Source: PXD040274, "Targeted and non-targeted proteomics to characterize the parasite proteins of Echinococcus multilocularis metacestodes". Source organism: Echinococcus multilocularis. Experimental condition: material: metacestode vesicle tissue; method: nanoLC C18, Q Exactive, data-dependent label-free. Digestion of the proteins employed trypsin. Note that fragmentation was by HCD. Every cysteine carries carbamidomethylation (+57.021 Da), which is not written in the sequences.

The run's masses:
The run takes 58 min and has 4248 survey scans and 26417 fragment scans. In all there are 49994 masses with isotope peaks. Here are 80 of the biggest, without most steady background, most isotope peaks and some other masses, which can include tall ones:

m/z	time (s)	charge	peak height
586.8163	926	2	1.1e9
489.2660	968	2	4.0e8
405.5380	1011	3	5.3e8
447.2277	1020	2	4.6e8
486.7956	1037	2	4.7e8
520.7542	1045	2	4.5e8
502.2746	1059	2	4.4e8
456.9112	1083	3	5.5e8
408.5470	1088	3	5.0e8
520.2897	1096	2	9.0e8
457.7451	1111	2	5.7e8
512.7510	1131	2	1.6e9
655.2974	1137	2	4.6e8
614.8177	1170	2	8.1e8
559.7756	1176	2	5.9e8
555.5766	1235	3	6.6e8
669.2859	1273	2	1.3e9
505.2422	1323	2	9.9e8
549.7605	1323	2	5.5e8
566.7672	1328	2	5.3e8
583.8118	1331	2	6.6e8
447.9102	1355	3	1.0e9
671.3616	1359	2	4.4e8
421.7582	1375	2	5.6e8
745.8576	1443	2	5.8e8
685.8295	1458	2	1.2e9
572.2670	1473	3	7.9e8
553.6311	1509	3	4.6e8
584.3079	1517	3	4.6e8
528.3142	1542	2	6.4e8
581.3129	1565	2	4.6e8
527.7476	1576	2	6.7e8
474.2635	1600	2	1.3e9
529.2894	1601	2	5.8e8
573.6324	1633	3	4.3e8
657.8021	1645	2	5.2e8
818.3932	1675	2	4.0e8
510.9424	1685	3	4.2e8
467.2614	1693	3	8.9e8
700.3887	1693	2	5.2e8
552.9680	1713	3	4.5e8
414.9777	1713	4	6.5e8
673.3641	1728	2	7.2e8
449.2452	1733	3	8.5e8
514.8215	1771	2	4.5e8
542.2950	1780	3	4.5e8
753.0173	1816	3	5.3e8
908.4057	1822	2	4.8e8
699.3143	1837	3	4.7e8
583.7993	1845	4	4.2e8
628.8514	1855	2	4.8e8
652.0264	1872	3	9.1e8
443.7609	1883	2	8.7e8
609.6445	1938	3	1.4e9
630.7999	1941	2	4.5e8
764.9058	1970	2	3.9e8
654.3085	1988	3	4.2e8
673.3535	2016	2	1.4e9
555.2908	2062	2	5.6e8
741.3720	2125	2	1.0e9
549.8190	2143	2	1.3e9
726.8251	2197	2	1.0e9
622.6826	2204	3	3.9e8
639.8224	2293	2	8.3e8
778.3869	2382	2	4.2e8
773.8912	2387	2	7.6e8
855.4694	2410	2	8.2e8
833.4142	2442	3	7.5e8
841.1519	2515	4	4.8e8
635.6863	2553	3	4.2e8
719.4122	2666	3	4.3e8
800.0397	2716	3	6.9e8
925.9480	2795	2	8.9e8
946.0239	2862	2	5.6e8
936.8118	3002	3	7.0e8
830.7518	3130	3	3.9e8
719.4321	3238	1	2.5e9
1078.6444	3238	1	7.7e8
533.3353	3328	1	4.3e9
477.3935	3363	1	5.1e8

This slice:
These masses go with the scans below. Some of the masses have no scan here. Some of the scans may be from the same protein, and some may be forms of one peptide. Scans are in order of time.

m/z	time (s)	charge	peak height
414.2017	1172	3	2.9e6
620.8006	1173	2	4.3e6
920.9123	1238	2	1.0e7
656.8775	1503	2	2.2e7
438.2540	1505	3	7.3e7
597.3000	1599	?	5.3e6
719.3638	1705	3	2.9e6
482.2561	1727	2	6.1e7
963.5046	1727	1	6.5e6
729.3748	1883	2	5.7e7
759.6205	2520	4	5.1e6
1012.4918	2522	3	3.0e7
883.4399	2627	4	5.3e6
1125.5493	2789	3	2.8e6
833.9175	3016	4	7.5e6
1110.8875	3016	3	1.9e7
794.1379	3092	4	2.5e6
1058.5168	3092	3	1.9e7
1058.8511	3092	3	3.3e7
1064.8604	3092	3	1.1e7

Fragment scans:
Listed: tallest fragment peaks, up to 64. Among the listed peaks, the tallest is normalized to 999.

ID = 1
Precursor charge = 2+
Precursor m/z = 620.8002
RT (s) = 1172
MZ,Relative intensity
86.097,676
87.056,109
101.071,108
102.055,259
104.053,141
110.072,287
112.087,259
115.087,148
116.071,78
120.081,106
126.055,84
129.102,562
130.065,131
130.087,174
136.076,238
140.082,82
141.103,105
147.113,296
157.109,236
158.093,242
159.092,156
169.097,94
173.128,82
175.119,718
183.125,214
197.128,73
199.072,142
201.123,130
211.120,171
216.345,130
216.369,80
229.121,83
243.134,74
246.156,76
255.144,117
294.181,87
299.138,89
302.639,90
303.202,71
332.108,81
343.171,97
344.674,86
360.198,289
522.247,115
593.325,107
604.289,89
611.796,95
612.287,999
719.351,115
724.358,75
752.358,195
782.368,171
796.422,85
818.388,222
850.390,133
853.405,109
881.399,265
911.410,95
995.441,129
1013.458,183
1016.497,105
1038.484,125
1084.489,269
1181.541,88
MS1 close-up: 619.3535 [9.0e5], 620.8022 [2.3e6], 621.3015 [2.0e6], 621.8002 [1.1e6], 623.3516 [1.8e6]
Candidates:
- RAYMVMENAR: 99%
From: Fimbrin (EmuJ_000786800, A0A068Y664)
Ions assigned:
87.056,Imm-N
102.055,Imm-E
104.053,Imm-M
112.087,Imm-R-NH3
136.076,Imm-Y
157.109,y1-H2O
158.093,y1-NH3
175.119,y1
211.120,b2-NH3
246.156,y2
343.171,y3-NH3
360.198,y3
522.247,b4
604.289,b5-NH3
611.796,prec-H2O^2
612.287,prec-NH3^2
719.351,y6
724.358,a6
752.358,b6
850.390,y7
853.405,a7
881.399,b7
995.441,b8
1013.458,y8
1084.489,y9

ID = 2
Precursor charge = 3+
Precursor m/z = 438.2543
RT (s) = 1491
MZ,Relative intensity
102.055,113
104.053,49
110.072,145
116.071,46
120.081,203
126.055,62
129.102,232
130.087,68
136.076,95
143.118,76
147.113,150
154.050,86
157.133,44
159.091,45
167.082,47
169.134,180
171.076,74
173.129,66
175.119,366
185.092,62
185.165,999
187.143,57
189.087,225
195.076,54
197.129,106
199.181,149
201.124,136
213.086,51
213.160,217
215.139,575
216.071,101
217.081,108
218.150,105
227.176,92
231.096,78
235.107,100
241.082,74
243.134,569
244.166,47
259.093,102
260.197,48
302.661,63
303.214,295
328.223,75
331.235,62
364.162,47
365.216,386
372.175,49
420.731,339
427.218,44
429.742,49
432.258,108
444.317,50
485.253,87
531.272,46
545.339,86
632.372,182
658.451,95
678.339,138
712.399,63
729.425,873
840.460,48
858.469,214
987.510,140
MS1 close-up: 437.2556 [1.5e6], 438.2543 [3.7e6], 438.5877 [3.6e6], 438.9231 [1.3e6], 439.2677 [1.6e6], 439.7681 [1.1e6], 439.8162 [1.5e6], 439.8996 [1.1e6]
Candidates:
- VILEEPSLEKR: 99%
From: Fimbrin (EmuJ_000786800, A0A068Y664)
Ions assigned:
102.055,Imm-E
167.082,int(PS-H2O)
173.129,int(SL-CO)
175.119,y1
185.092,int(PS)
185.165,a2
199.181,int(IL-CO)
201.124,int(SL)
213.160,b2
215.139,int(LE-CO)
227.176,int(IL)
231.096,int(EE-CO)
241.082,int(EE-H2O)
243.134,int(LE)
259.093,int(EE)
303.214,y2
365.216,y6^2
372.175,int(LEE)
420.731,y7-H2O^2
427.218,int(EPSL)
429.742,y7^2
432.258,y3
485.253,y8-H2O^2
545.339,y4
632.372,y5
712.399,y6-NH3
729.425,y6
840.460,y7-H2O
858.469,y7
987.510,y8

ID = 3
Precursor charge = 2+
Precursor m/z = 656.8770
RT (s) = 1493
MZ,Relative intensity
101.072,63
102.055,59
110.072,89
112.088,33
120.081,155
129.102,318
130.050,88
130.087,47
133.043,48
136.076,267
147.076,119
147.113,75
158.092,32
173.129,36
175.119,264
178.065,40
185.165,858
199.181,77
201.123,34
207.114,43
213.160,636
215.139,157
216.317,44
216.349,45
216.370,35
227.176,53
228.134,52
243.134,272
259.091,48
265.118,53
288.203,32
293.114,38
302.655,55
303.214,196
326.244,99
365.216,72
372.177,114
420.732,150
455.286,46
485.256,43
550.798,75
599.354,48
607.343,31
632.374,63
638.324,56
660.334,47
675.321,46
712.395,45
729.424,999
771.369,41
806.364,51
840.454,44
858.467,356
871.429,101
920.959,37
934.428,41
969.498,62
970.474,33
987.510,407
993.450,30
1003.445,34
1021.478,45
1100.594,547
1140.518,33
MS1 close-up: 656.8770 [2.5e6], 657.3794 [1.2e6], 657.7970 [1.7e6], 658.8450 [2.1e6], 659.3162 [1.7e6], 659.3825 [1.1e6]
Same neutral mass as scan 2, at another charge and at about the same time. Shared peaks include scan 2's b2, y1, y2, y5, y6, y6^2, y7 and y8.
Candidates:
- VILEEPSLEKR: 99%
From: Fimbrin (EmuJ_000786800, A0A068Y664)
Ions assigned:
102.055,Imm-E
112.088,Imm-R-NH3
158.092,y1-NH3
173.129,int(SL-CO)
175.119,y1
185.165,a2
199.181,int(IL-CO)
201.123,int(SL)
213.160,b2
215.139,int(LE-CO)
227.176,int(IL)
243.134,int(LE)
259.091,int(EE)
303.214,y2
326.244,b3
365.216,y6^2
372.177,int(LEE)
420.732,y7-H2O^2
455.286,b4
485.256,y8-H2O^2
550.798,y9^2
607.343,y10^2
632.374,y5
712.395,y6-NH3
729.424,y6
840.454,y7-H2O
858.467,y7
969.498,y8-H2O
970.474,y8-NH3
987.510,y8
1100.594,y9

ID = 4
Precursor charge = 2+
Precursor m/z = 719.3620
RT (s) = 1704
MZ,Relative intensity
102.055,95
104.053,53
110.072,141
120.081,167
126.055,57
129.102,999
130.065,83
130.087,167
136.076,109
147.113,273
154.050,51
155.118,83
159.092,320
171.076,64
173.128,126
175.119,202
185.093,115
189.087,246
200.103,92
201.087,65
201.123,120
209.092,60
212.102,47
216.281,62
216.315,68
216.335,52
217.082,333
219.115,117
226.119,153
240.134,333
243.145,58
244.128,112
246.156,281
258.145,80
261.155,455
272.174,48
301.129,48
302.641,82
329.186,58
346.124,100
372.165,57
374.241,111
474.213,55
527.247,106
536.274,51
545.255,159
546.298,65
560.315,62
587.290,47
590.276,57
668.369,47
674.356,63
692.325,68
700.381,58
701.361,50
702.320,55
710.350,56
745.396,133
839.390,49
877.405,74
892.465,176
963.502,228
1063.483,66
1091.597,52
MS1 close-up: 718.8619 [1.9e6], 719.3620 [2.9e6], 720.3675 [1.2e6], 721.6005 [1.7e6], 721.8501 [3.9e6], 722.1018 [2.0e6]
Candidates:
- SEEKAFANWINK isolated at M+1: 99%
From: Fimbrin (EmuJ_000786800, A0A068Y664)
Ions assigned:
102.055,Imm-E
120.081,Imm-F
129.102,y1-H2O
130.087,y1-NH3
147.113,y1
159.092,Imm-W
189.087,a2
217.082,b2
240.134,int(EK-H2O)
243.145,y2-H2O
244.128,y2-NH3
258.145,int(EK)
261.155,y2
301.129,int(NW)
346.124,b3
372.165,int(ANW)
374.241,y3
474.213,b4
527.247,b5-H2O
545.255,b5
546.298,y9^2
560.315,y4
674.356,y5
692.325,b6
710.350,prec-NH3^2
745.396,y6
877.405,b8
892.465,y7
963.502,y8
1063.483,b9
1091.597,y9

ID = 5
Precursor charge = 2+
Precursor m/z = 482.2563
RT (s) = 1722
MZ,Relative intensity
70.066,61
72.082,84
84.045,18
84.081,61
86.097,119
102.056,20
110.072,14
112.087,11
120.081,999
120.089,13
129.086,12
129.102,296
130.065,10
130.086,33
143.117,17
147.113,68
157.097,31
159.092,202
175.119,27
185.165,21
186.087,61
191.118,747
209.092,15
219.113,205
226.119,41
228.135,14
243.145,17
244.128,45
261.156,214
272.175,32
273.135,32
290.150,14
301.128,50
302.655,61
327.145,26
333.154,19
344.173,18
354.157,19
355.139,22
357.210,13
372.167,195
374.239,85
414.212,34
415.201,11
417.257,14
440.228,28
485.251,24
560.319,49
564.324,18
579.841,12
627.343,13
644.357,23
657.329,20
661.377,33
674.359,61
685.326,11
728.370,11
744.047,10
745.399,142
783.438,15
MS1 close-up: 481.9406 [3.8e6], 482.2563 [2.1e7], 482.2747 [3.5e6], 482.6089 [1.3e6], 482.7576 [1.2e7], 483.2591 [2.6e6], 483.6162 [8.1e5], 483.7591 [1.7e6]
Candidates:
- AFANWINK: 99%
From: Fimbrin (EmuJ_000786800, A0A068Y664)
Ions assigned:
84.081,Imm-K-NH3
86.097,Imm-L/I
120.081,Imm-F
129.102,y1-H2O
130.086,y1-NH3
147.113,y1
159.092,Imm-W
186.087,int(AN)
191.118,a2
219.113,b2
228.135,int(IN)
243.145,y2-H2O
244.128,y2-NH3
261.156,y2
273.135,int(NW-CO)
290.150,b3
301.128,int(NW)
333.154,int(FAN)
357.210,y3-NH3
372.167,int(ANW)
374.239,y3
414.212,int(NWI)
485.251,int(ANWI)
560.319,y4
657.329,y5-NH3
674.359,y5
728.370,y6-NH3
745.399,y6

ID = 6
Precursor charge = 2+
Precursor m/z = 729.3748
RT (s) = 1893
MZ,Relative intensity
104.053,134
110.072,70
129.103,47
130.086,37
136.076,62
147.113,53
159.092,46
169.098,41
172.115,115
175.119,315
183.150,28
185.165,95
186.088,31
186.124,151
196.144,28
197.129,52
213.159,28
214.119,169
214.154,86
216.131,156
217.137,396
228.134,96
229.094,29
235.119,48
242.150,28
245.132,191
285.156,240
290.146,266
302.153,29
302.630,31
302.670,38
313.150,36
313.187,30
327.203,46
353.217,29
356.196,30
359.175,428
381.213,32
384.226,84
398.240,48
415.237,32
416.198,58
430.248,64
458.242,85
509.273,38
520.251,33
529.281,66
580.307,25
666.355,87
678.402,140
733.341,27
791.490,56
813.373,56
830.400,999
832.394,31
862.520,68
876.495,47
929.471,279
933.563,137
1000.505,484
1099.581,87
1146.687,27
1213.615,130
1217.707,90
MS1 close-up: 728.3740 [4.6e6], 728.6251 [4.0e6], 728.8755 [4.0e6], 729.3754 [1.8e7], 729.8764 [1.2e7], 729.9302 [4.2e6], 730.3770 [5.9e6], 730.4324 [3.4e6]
Candidates:
- MINVAVPNTIDDR: 99%
From: Fimbrin (EmuJ_000786800, A0A068Y664)
Ions assigned:
104.053,Imm-M
175.119,y1
186.124,int(NV-CO)
197.129,int(VP)
214.119,int(NV)
217.137,a2
228.134,int(IN)
245.132,b2
285.156,int(NVA)
290.146,y2
313.150,int(PNT)
327.203,int(INV)
359.175,b3
384.226,int(NVAV)
398.240,int(INVA)
430.248,a4
458.242,b4
529.281,b5
733.341,y6
813.373,y7-NH3
830.400,y7
929.471,y8
1000.505,y9
1099.581,y10
1213.615,y11

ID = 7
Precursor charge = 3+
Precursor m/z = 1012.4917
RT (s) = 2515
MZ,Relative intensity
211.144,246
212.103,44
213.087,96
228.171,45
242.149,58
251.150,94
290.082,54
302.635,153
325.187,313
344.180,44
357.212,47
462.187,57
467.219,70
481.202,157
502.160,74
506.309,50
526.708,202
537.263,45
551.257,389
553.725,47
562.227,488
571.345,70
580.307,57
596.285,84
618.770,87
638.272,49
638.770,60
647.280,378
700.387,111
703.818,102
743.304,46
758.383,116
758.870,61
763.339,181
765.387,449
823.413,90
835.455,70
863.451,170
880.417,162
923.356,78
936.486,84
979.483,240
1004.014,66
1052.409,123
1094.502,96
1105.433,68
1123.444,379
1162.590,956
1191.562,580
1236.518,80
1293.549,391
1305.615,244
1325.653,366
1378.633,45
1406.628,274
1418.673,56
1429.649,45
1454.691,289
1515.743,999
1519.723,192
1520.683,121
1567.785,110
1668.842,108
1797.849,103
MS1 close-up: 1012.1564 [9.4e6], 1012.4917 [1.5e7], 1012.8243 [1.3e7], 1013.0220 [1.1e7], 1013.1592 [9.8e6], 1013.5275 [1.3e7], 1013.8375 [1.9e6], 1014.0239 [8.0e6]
Candidates:
- HLQGDPDCEALGLIPINPDVDGQLYER isolated at M+1: 99%
From: Fimbrin (EmuJ_000786800, A0A068Y664)
Ions assigned:
211.144,int(IP)
212.103,int(NP)
213.087,int(DP)
242.149,int(LQ)
251.150,b2
290.082,int(CE)
325.187,int(PIN)
462.187,b8^2
467.219,y3
502.160,int(PDCE)
526.708,b9^2
537.263,int(PINPD)
551.257,b5
562.227,b10^2
580.307,y4
596.285,y10^2
618.770,b11^2
638.272,b12-H2O^2
638.770,b12-NH3^2
647.280,b12^2
703.818,b13^2
758.383,y13^2
763.339,b7
765.387,y6
880.417,y7
923.356,b8
979.483,y8
1052.409,b9
1094.502,y9
1105.433,b10-H2O
1123.444,b10
1191.562,y10
1236.518,b11
1293.549,b12
1305.615,y11
1378.633,a13
1406.628,b13
1418.673,y12
1515.743,y13
1519.723,b14

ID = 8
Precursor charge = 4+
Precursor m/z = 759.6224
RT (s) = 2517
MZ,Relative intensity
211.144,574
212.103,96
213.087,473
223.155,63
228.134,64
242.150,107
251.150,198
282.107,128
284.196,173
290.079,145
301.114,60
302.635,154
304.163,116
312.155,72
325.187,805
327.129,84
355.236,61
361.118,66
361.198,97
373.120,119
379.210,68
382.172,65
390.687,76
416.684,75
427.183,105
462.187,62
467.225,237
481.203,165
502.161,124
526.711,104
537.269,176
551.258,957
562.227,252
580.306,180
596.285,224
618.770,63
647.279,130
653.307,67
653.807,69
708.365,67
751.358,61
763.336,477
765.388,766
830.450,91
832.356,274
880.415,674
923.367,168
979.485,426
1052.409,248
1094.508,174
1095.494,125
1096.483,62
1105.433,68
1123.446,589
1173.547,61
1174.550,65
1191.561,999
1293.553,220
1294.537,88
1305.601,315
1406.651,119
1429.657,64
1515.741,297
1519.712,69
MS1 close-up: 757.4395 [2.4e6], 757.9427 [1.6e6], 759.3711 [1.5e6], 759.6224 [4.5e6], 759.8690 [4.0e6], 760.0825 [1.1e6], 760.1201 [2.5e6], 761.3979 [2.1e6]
Candidates:
- HLQGDPDCEALGLIPINPDVDGQLYER isolated at M+1: 99%
From: Fimbrin (EmuJ_000786800, A0A068Y664)
Ions assigned:
211.144,int(IP)
212.103,int(NP)
213.087,int(DP)
223.155,a2
228.134,int(IN)
242.150,int(LQ)
251.150,b2
284.196,int(LGL)
290.079,int(CE)
301.114,int(QGD)
304.163,y2
312.155,int(PDV)
325.187,int(PIN)
327.129,int(NPD)
355.236,int(ALGL)
361.118,int(CEA)
361.198,b3-H2O
373.120,int(PDC)
379.210,b3
382.172,b7^2
427.183,int(PDVD)
462.187,b8^2
467.225,y3
502.161,int(PDCE)
526.711,b9^2
537.269,int(PINPD)
551.258,b5
562.227,b10^2
580.306,y4
596.285,y10^2
618.770,b11^2
647.279,b12^2
653.307,y11^2
653.807,y11^2+i
708.365,y5
751.358,b14-H2O^2
763.336,b7
765.388,y6
880.415,y7
923.367,b8
979.485,y8
1052.409,b9
1094.508,y9
1105.433,b10-H2O
1123.446,b10
1173.547,y10-H2O
1174.550,y10-H2O+i
1191.561,y10
1293.553,b12
1305.601,y11
1515.741,y13
1519.712,b14

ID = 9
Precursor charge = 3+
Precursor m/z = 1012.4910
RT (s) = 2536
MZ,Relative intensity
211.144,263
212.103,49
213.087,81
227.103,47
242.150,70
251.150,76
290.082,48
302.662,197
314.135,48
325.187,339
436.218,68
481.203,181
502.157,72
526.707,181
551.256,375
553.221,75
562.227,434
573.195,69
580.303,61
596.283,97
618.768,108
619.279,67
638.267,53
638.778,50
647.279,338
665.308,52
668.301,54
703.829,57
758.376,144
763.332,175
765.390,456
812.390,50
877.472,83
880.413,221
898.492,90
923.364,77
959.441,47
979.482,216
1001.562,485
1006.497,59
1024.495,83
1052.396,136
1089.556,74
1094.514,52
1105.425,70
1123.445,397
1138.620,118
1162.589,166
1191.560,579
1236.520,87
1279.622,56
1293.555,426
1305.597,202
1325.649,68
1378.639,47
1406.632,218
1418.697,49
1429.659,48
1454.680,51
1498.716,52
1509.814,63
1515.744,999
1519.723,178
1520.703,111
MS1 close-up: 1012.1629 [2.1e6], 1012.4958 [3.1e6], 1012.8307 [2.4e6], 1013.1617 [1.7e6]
Candidates:
- HLQGDPDCEALGLIPINPDVDGQLYER isolated at M+1: 99%
From: Fimbrin (EmuJ_000786800, A0A068Y664)
Ions assigned:
211.144,int(IP)
212.103,int(NP)
213.087,int(DP)
242.150,int(LQ)
251.150,b2
290.082,int(CE)
325.187,int(PIN)
502.157,int(PDCE)
526.707,b9^2
551.256,b5
553.221,b10-H2O^2
562.227,b10^2
573.195,int(PDCEA)
580.303,y4
596.283,y10^2
618.768,b11^2
638.267,b12-H2O^2
647.279,b12^2
703.829,b13^2
758.376,y13^2
763.332,b7
765.390,y6
880.413,y7
923.364,b8
979.482,y8
1052.396,b9
1094.514,y9
1105.425,b10-H2O
1123.445,b10
1191.560,y10
1236.520,b11
1293.555,b12
1305.597,y11
1378.639,a13
1406.632,b13
1418.697,y12
1498.716,y13-NH3
1515.744,y13
1519.723,b14

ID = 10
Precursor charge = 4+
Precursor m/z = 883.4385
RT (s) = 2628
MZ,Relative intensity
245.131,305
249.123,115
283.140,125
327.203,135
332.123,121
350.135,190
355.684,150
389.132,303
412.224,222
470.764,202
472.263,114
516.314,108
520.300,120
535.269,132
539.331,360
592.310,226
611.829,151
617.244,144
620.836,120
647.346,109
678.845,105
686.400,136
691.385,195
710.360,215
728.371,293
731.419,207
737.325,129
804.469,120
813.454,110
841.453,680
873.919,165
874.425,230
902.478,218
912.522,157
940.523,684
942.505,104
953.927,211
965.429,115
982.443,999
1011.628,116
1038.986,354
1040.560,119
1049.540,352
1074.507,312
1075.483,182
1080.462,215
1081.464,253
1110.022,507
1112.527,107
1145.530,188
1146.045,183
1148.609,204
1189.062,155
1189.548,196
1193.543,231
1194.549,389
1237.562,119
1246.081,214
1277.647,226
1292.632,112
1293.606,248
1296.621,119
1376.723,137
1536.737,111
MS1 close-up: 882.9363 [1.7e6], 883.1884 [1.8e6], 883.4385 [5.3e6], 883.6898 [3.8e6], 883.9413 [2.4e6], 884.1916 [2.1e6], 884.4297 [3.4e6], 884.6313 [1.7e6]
Candidates:
- RNENLTLVVNSAAAIGCCMVNIGPEDISEARR isolated at M+1: 90%
From: Fimbrin (EmuJ_000786800, A0A068Y664)
Ions assigned:
327.203,int(VNI)
355.684,b6-H2O^2
412.224,b7-H2O^2
470.764,b8^2
520.300,b9^2
611.829,b11-H2O^2
620.836,b11^2
647.346,b12-H2O^2
678.845,y12^2
710.360,b6-H2O
728.371,b6
731.419,y6
813.454,a7
841.453,b7
873.919,y15^2
874.425,y15^2+i
912.522,a8
940.523,b8
953.927,y16^2
982.443,y17^2
1038.986,y18^2
1074.507,y19^2
1110.022,y20^2
1112.527,y10-NH3
1189.062,y22^2
1237.562,y23-NH3^2
1246.081,y23^2

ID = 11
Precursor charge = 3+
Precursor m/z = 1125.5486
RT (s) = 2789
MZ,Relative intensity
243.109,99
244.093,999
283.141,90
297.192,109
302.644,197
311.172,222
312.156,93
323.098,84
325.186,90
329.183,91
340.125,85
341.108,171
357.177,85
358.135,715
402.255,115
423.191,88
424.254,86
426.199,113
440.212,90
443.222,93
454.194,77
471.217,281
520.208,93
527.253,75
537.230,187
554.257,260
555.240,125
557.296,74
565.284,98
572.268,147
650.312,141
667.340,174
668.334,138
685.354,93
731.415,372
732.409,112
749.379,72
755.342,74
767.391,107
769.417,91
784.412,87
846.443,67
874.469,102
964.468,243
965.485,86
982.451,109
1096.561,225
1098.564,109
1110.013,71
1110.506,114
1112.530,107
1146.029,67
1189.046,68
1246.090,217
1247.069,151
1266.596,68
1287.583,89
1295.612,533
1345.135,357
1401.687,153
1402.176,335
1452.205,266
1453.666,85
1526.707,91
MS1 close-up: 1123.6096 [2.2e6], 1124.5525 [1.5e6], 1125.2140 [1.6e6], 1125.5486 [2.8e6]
Candidates:
- NENLTLVVNSAAAIGCCMVNIGPEDISEARR isolated at M+1: 90%
From: Fimbrin (EmuJ_000786800, A0A068Y664)
Ions assigned:
244.093,b2
311.172,int(NLT-H2O)
329.183,int(NLT)
340.125,b3-H2O
341.108,b3-NH3
357.177,int(ENL)
358.135,b3
402.255,y3
443.222,a4
454.194,b4-NH3
471.217,b4
554.257,b5-H2O
555.240,b5-NH3
565.284,y10^2
572.268,b5
667.340,b6-H2O
668.334,b6-NH3
685.354,b6
731.415,y6
767.391,b7-NH3
784.412,b7
846.443,y7
982.451,y17^2
1110.013,y20^2
1110.506,y20^2+i
1112.530,y10-NH3
1189.046,y22^2
1246.090,y23^2
1295.612,y24^2
1345.135,y25^2
1401.687,y26^2
1452.205,y27^2

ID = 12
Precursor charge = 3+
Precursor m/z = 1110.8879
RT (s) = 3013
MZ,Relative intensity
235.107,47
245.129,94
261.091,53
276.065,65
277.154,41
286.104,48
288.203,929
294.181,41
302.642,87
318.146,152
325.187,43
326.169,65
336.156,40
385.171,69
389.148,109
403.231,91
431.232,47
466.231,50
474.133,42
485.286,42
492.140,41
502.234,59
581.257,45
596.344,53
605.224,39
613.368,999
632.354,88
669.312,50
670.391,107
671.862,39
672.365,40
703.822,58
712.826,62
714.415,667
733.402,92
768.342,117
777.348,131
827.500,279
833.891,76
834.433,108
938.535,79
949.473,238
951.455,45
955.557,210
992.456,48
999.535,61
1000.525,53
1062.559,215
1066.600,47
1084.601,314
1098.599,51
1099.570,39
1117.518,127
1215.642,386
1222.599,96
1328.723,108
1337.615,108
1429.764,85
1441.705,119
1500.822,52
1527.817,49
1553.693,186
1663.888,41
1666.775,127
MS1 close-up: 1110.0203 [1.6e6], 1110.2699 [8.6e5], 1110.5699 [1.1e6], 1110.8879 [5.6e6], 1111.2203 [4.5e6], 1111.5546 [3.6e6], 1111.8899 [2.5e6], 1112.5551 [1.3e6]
Candidates:
- RLTNFTTDLCDSEIYATLMEQITPLDLR isolated at M+1: 99%
From: Fimbrin (EmuJ_000786800, A0A068Y664)
Ions assigned:
235.107,int(YA)
261.091,int(ME)
276.065,int(CD)
277.154,int(IY)
288.203,y2
318.146,int(YAT-H2O)
326.169,int(PLD)
336.156,int(YAT)
389.148,int(DLC)
403.231,y3
466.231,b8-H2O^2
485.286,b4
492.140,int(CDSE)
502.234,int(LMEQ)
596.344,y5-NH3
613.368,y5
632.354,b5
669.312,b11^2
703.822,b12-H2O^2
712.826,b12^2
714.415,y6
733.402,b6
768.342,b13-H2O^2
777.348,b13^2
827.500,y7
833.891,b14^2
938.535,y8-NH3
949.473,b8
955.557,y8
992.456,b17-H2O^2
1062.559,b9
1066.600,y9-H2O
1084.601,y9
1215.642,y10
1222.599,b10
1328.723,y11
1337.615,b11
1429.764,y12
1500.822,y13
1553.693,b13
1663.888,y14
1666.775,b14

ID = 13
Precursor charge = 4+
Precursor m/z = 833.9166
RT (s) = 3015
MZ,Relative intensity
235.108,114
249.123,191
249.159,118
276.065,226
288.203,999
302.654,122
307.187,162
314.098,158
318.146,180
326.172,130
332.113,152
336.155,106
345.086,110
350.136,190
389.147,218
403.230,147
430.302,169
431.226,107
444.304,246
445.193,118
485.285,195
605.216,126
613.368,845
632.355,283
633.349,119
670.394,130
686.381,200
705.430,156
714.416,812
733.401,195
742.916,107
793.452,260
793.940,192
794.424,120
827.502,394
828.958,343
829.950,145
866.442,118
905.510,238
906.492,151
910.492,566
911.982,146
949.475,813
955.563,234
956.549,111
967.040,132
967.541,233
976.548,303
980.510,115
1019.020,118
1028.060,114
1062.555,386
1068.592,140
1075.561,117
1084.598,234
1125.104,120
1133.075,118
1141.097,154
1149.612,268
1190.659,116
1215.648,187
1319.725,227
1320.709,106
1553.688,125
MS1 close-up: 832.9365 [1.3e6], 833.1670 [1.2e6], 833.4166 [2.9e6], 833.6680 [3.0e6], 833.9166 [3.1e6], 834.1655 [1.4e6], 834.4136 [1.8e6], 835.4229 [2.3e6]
Candidates:
- RLTNFTTDLCDSEIYATLMEQITPLDLR isolated at M+3: 99%
From: Fimbrin (EmuJ_000786800, A0A068Y664)
Ions assigned:
235.108,int(YA)
249.123,int(FT)
276.065,int(CD)
288.203,y2
307.187,y5^2
318.146,int(YAT-H2O)
326.172,int(PLD)
336.155,int(YAT)
389.147,int(DLC)
403.230,y3
445.193,int(DSEI)
485.285,b4
613.368,y5
632.355,b5
714.416,y6
733.401,b6
827.502,y7
949.475,b8
955.563,y8
1062.555,b9
1084.598,y9
1215.648,y10
1553.688,b13

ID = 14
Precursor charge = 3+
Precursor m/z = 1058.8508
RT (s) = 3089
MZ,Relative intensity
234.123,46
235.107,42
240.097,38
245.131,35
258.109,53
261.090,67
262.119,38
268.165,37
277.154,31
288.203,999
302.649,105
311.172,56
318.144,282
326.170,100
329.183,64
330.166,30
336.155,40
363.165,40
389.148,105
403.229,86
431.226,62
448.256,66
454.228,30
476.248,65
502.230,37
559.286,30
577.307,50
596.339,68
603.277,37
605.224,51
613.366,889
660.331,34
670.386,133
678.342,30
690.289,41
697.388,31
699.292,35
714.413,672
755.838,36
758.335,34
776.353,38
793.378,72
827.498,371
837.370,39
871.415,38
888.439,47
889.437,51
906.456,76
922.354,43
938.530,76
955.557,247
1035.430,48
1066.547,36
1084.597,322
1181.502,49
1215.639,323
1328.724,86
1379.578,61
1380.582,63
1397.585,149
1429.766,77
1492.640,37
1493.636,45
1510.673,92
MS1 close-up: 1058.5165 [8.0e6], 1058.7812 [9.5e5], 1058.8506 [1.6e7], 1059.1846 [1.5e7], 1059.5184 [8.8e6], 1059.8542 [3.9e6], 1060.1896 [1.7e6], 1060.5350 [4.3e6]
Candidates:
- LTNFTTDLCDSEIYATLMEQITPLDLR isolated at M+1: 99%
From: Fimbrin (EmuJ_000786800, A0A068Y664)
Ions assigned:
234.123,int(NF-CO)
235.107,int(YA)
240.097,int(EQ-H2O)
245.131,int(LM)
258.109,int(EQ)
261.090,int(ME)
262.119,int(NF)
277.154,int(IY)
288.203,y2
311.172,b3-H2O
318.144,int(YAT-H2O)
326.170,int(PLD)
329.183,b3
330.166,int(TDL)
336.155,int(YAT)
363.165,int(TNF)
389.148,int(DLC)
403.229,y3
448.256,a4
476.248,b4
502.230,int(LMEQ)
559.286,b5-H2O
596.339,y5-NH3
613.366,y5
660.331,b6-H2O
678.342,b6
697.388,y6-NH3
714.413,y6
793.378,b7
827.498,y7
888.439,b8-H2O
889.437,b8-NH3
906.456,b8
938.530,y8-NH3
955.557,y8
1084.597,y9
1181.502,b10
1215.639,y10
1328.724,y11
1379.578,b12-H2O
1380.582,b12-H2O+i
1397.585,b12
1429.766,y12
1493.636,b13-NH3
1510.673,b13

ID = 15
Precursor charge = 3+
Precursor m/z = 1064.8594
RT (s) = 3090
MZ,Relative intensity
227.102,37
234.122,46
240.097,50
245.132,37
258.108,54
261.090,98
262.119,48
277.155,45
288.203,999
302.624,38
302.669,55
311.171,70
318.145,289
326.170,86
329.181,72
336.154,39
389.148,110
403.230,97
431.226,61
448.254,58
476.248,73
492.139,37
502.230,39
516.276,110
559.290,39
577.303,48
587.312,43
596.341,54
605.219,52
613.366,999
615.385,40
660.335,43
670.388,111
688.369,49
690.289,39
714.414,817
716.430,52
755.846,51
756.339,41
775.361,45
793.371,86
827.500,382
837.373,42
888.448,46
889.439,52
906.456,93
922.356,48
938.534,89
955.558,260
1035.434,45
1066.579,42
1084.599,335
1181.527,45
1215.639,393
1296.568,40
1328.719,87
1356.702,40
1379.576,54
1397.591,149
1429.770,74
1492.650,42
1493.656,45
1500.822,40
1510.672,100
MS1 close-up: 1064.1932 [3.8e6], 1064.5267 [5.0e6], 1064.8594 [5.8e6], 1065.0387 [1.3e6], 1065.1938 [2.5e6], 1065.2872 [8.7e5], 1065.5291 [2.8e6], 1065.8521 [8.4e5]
Candidates:
- LTNFTTDLCDSEIYATLM[Oxidation]EQITPLDLR isolated at M+3: 90%
From: Fimbrin (EmuJ_000786800, A0A068Y664)
Ions assigned:
234.122,int(NF-CO)
240.097,int(EQ-H2O)
258.108,int(EQ)
262.119,int(NF)
277.155,int(IY)
288.203,y2
311.171,b3-H2O
318.145,int(YAT-H2O)
326.170,int(PLD)
329.181,b3
336.154,int(YAT)
389.148,int(DLC)
403.230,y3
448.254,a4
476.248,b4
492.139,int(CDSE)
559.290,b5-H2O
577.303,b5
596.341,y5-NH3
613.366,y5
660.335,b6-H2O
714.414,y6
775.361,b7-H2O
793.371,b7
827.500,y7
888.448,b8-H2O
906.456,b8
938.534,y8-NH3
955.558,y8
1066.579,y9-H2O
1084.599,y9
1379.576,b12-H2O
1397.591,b12
1492.650,b13-H2O
1493.656,b13-NH3
1510.672,b13

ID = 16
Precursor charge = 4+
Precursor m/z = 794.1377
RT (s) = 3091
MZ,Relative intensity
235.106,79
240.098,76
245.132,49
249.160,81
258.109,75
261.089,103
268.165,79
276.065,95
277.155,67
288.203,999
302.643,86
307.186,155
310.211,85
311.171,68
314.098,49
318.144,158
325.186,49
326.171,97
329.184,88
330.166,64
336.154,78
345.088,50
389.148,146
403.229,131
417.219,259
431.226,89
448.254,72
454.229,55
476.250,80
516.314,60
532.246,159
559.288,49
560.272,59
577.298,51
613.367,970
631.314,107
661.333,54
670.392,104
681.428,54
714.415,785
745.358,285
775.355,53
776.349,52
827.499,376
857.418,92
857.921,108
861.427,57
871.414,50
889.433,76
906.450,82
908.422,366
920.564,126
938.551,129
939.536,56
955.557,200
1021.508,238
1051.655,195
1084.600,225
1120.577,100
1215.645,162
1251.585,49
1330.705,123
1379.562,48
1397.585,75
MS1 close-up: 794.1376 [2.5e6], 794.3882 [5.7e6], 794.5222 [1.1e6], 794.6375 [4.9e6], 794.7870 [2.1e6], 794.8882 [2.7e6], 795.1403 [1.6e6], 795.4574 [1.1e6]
Candidates:
- LTNFTTDLCDSEIYATLMEQITPLDLR: 99%
From: Fimbrin (EmuJ_000786800, A0A068Y664)
Ions assigned:
235.106,int(YA)
240.098,int(EQ-H2O)
245.132,int(LM)
249.160,int(IY-CO)
258.109,int(EQ)
261.089,int(ME)
276.065,int(CD)
277.155,int(IY)
288.203,y2
307.186,y5^2
311.171,b3-H2O
318.144,int(YAT-H2O)
326.171,int(PLD)
329.184,b3
330.166,int(TDL)
336.154,int(YAT)
389.148,int(DLC)
403.229,y3
417.219,int(ATLM)
448.254,a4
476.250,b4
516.314,y4
559.288,b5-H2O
560.272,b5-NH3
577.298,b5
613.367,y5
714.415,y6
775.355,b7-H2O
776.349,b7-NH3
827.499,y7
889.433,b8-NH3
906.450,b8
955.557,y8
1084.600,y9
1215.645,y10
1397.585,b12

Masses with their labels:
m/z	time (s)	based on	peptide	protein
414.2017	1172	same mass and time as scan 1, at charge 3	RAYMVMENAR	Fimbrin (A0A068Y664)
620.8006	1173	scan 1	RAYMVMENAR	Fimbrin (A0A068Y664)
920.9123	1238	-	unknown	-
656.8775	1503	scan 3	VILEEPSLEKR	Fimbrin (A0A068Y664)
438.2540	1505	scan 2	VILEEPSLEKR	Fimbrin (A0A068Y664)
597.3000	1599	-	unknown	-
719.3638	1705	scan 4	SEEKAFANWINK isolated at M+1	Fimbrin (A0A068Y664)
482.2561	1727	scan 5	AFANWINK	Fimbrin (A0A068Y664)
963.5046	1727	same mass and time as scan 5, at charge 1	AFANWINK	Fimbrin (A0A068Y664)
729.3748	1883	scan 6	MINVAVPNTIDDR	Fimbrin (A0A068Y664)
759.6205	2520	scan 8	HLQGDPDCEALGLIPINPDVDGQLYER isolated at M+1	Fimbrin (A0A068Y664)
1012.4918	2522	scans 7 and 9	HLQGDPDCEALGLIPINPDVDGQLYER isolated at M+1	Fimbrin (A0A068Y664)
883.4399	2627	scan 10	RNENLTLVVNSAAAIGCCMVNIGPEDISEARR isolated at M+1	Fimbrin (A0A068Y664)
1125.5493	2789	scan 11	NENLTLVVNSAAAIGCCMVNIGPEDISEARR isolated at M+1	Fimbrin (A0A068Y664)
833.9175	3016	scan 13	RLTNFTTDLCDSEIYATLMEQITPLDLR isolated at M+3	Fimbrin (A0A068Y664)
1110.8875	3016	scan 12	RLTNFTTDLCDSEIYATLMEQITPLDLR isolated at M+1	Fimbrin (A0A068Y664)
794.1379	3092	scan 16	LTNFTTDLCDSEIYATLMEQITPLDLR	Fimbrin (A0A068Y664)
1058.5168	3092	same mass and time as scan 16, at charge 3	LTNFTTDLCDSEIYATLMEQITPLDLR	Fimbrin (A0A068Y664)
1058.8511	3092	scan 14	LTNFTTDLCDSEIYATLMEQITPLDLR isolated at M+1	Fimbrin (A0A068Y664)
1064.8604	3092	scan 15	LTNFTTDLCDSEIYATLM[Oxidation]EQITPLDLR isolated at M+3	Fimbrin (A0A068Y664)

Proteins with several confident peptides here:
- Scans 1, 2, 3, 4, 5, 6, 7, 8, 9, 10, 11, 12, 13, 14, 15 and 16: 10 peptides of Fimbrin (EmuJ_000786800, A0A068Y664). These scans cover residues 109-147, 157-169, 183-214, 279-306 and 314-333 of its 618 residues.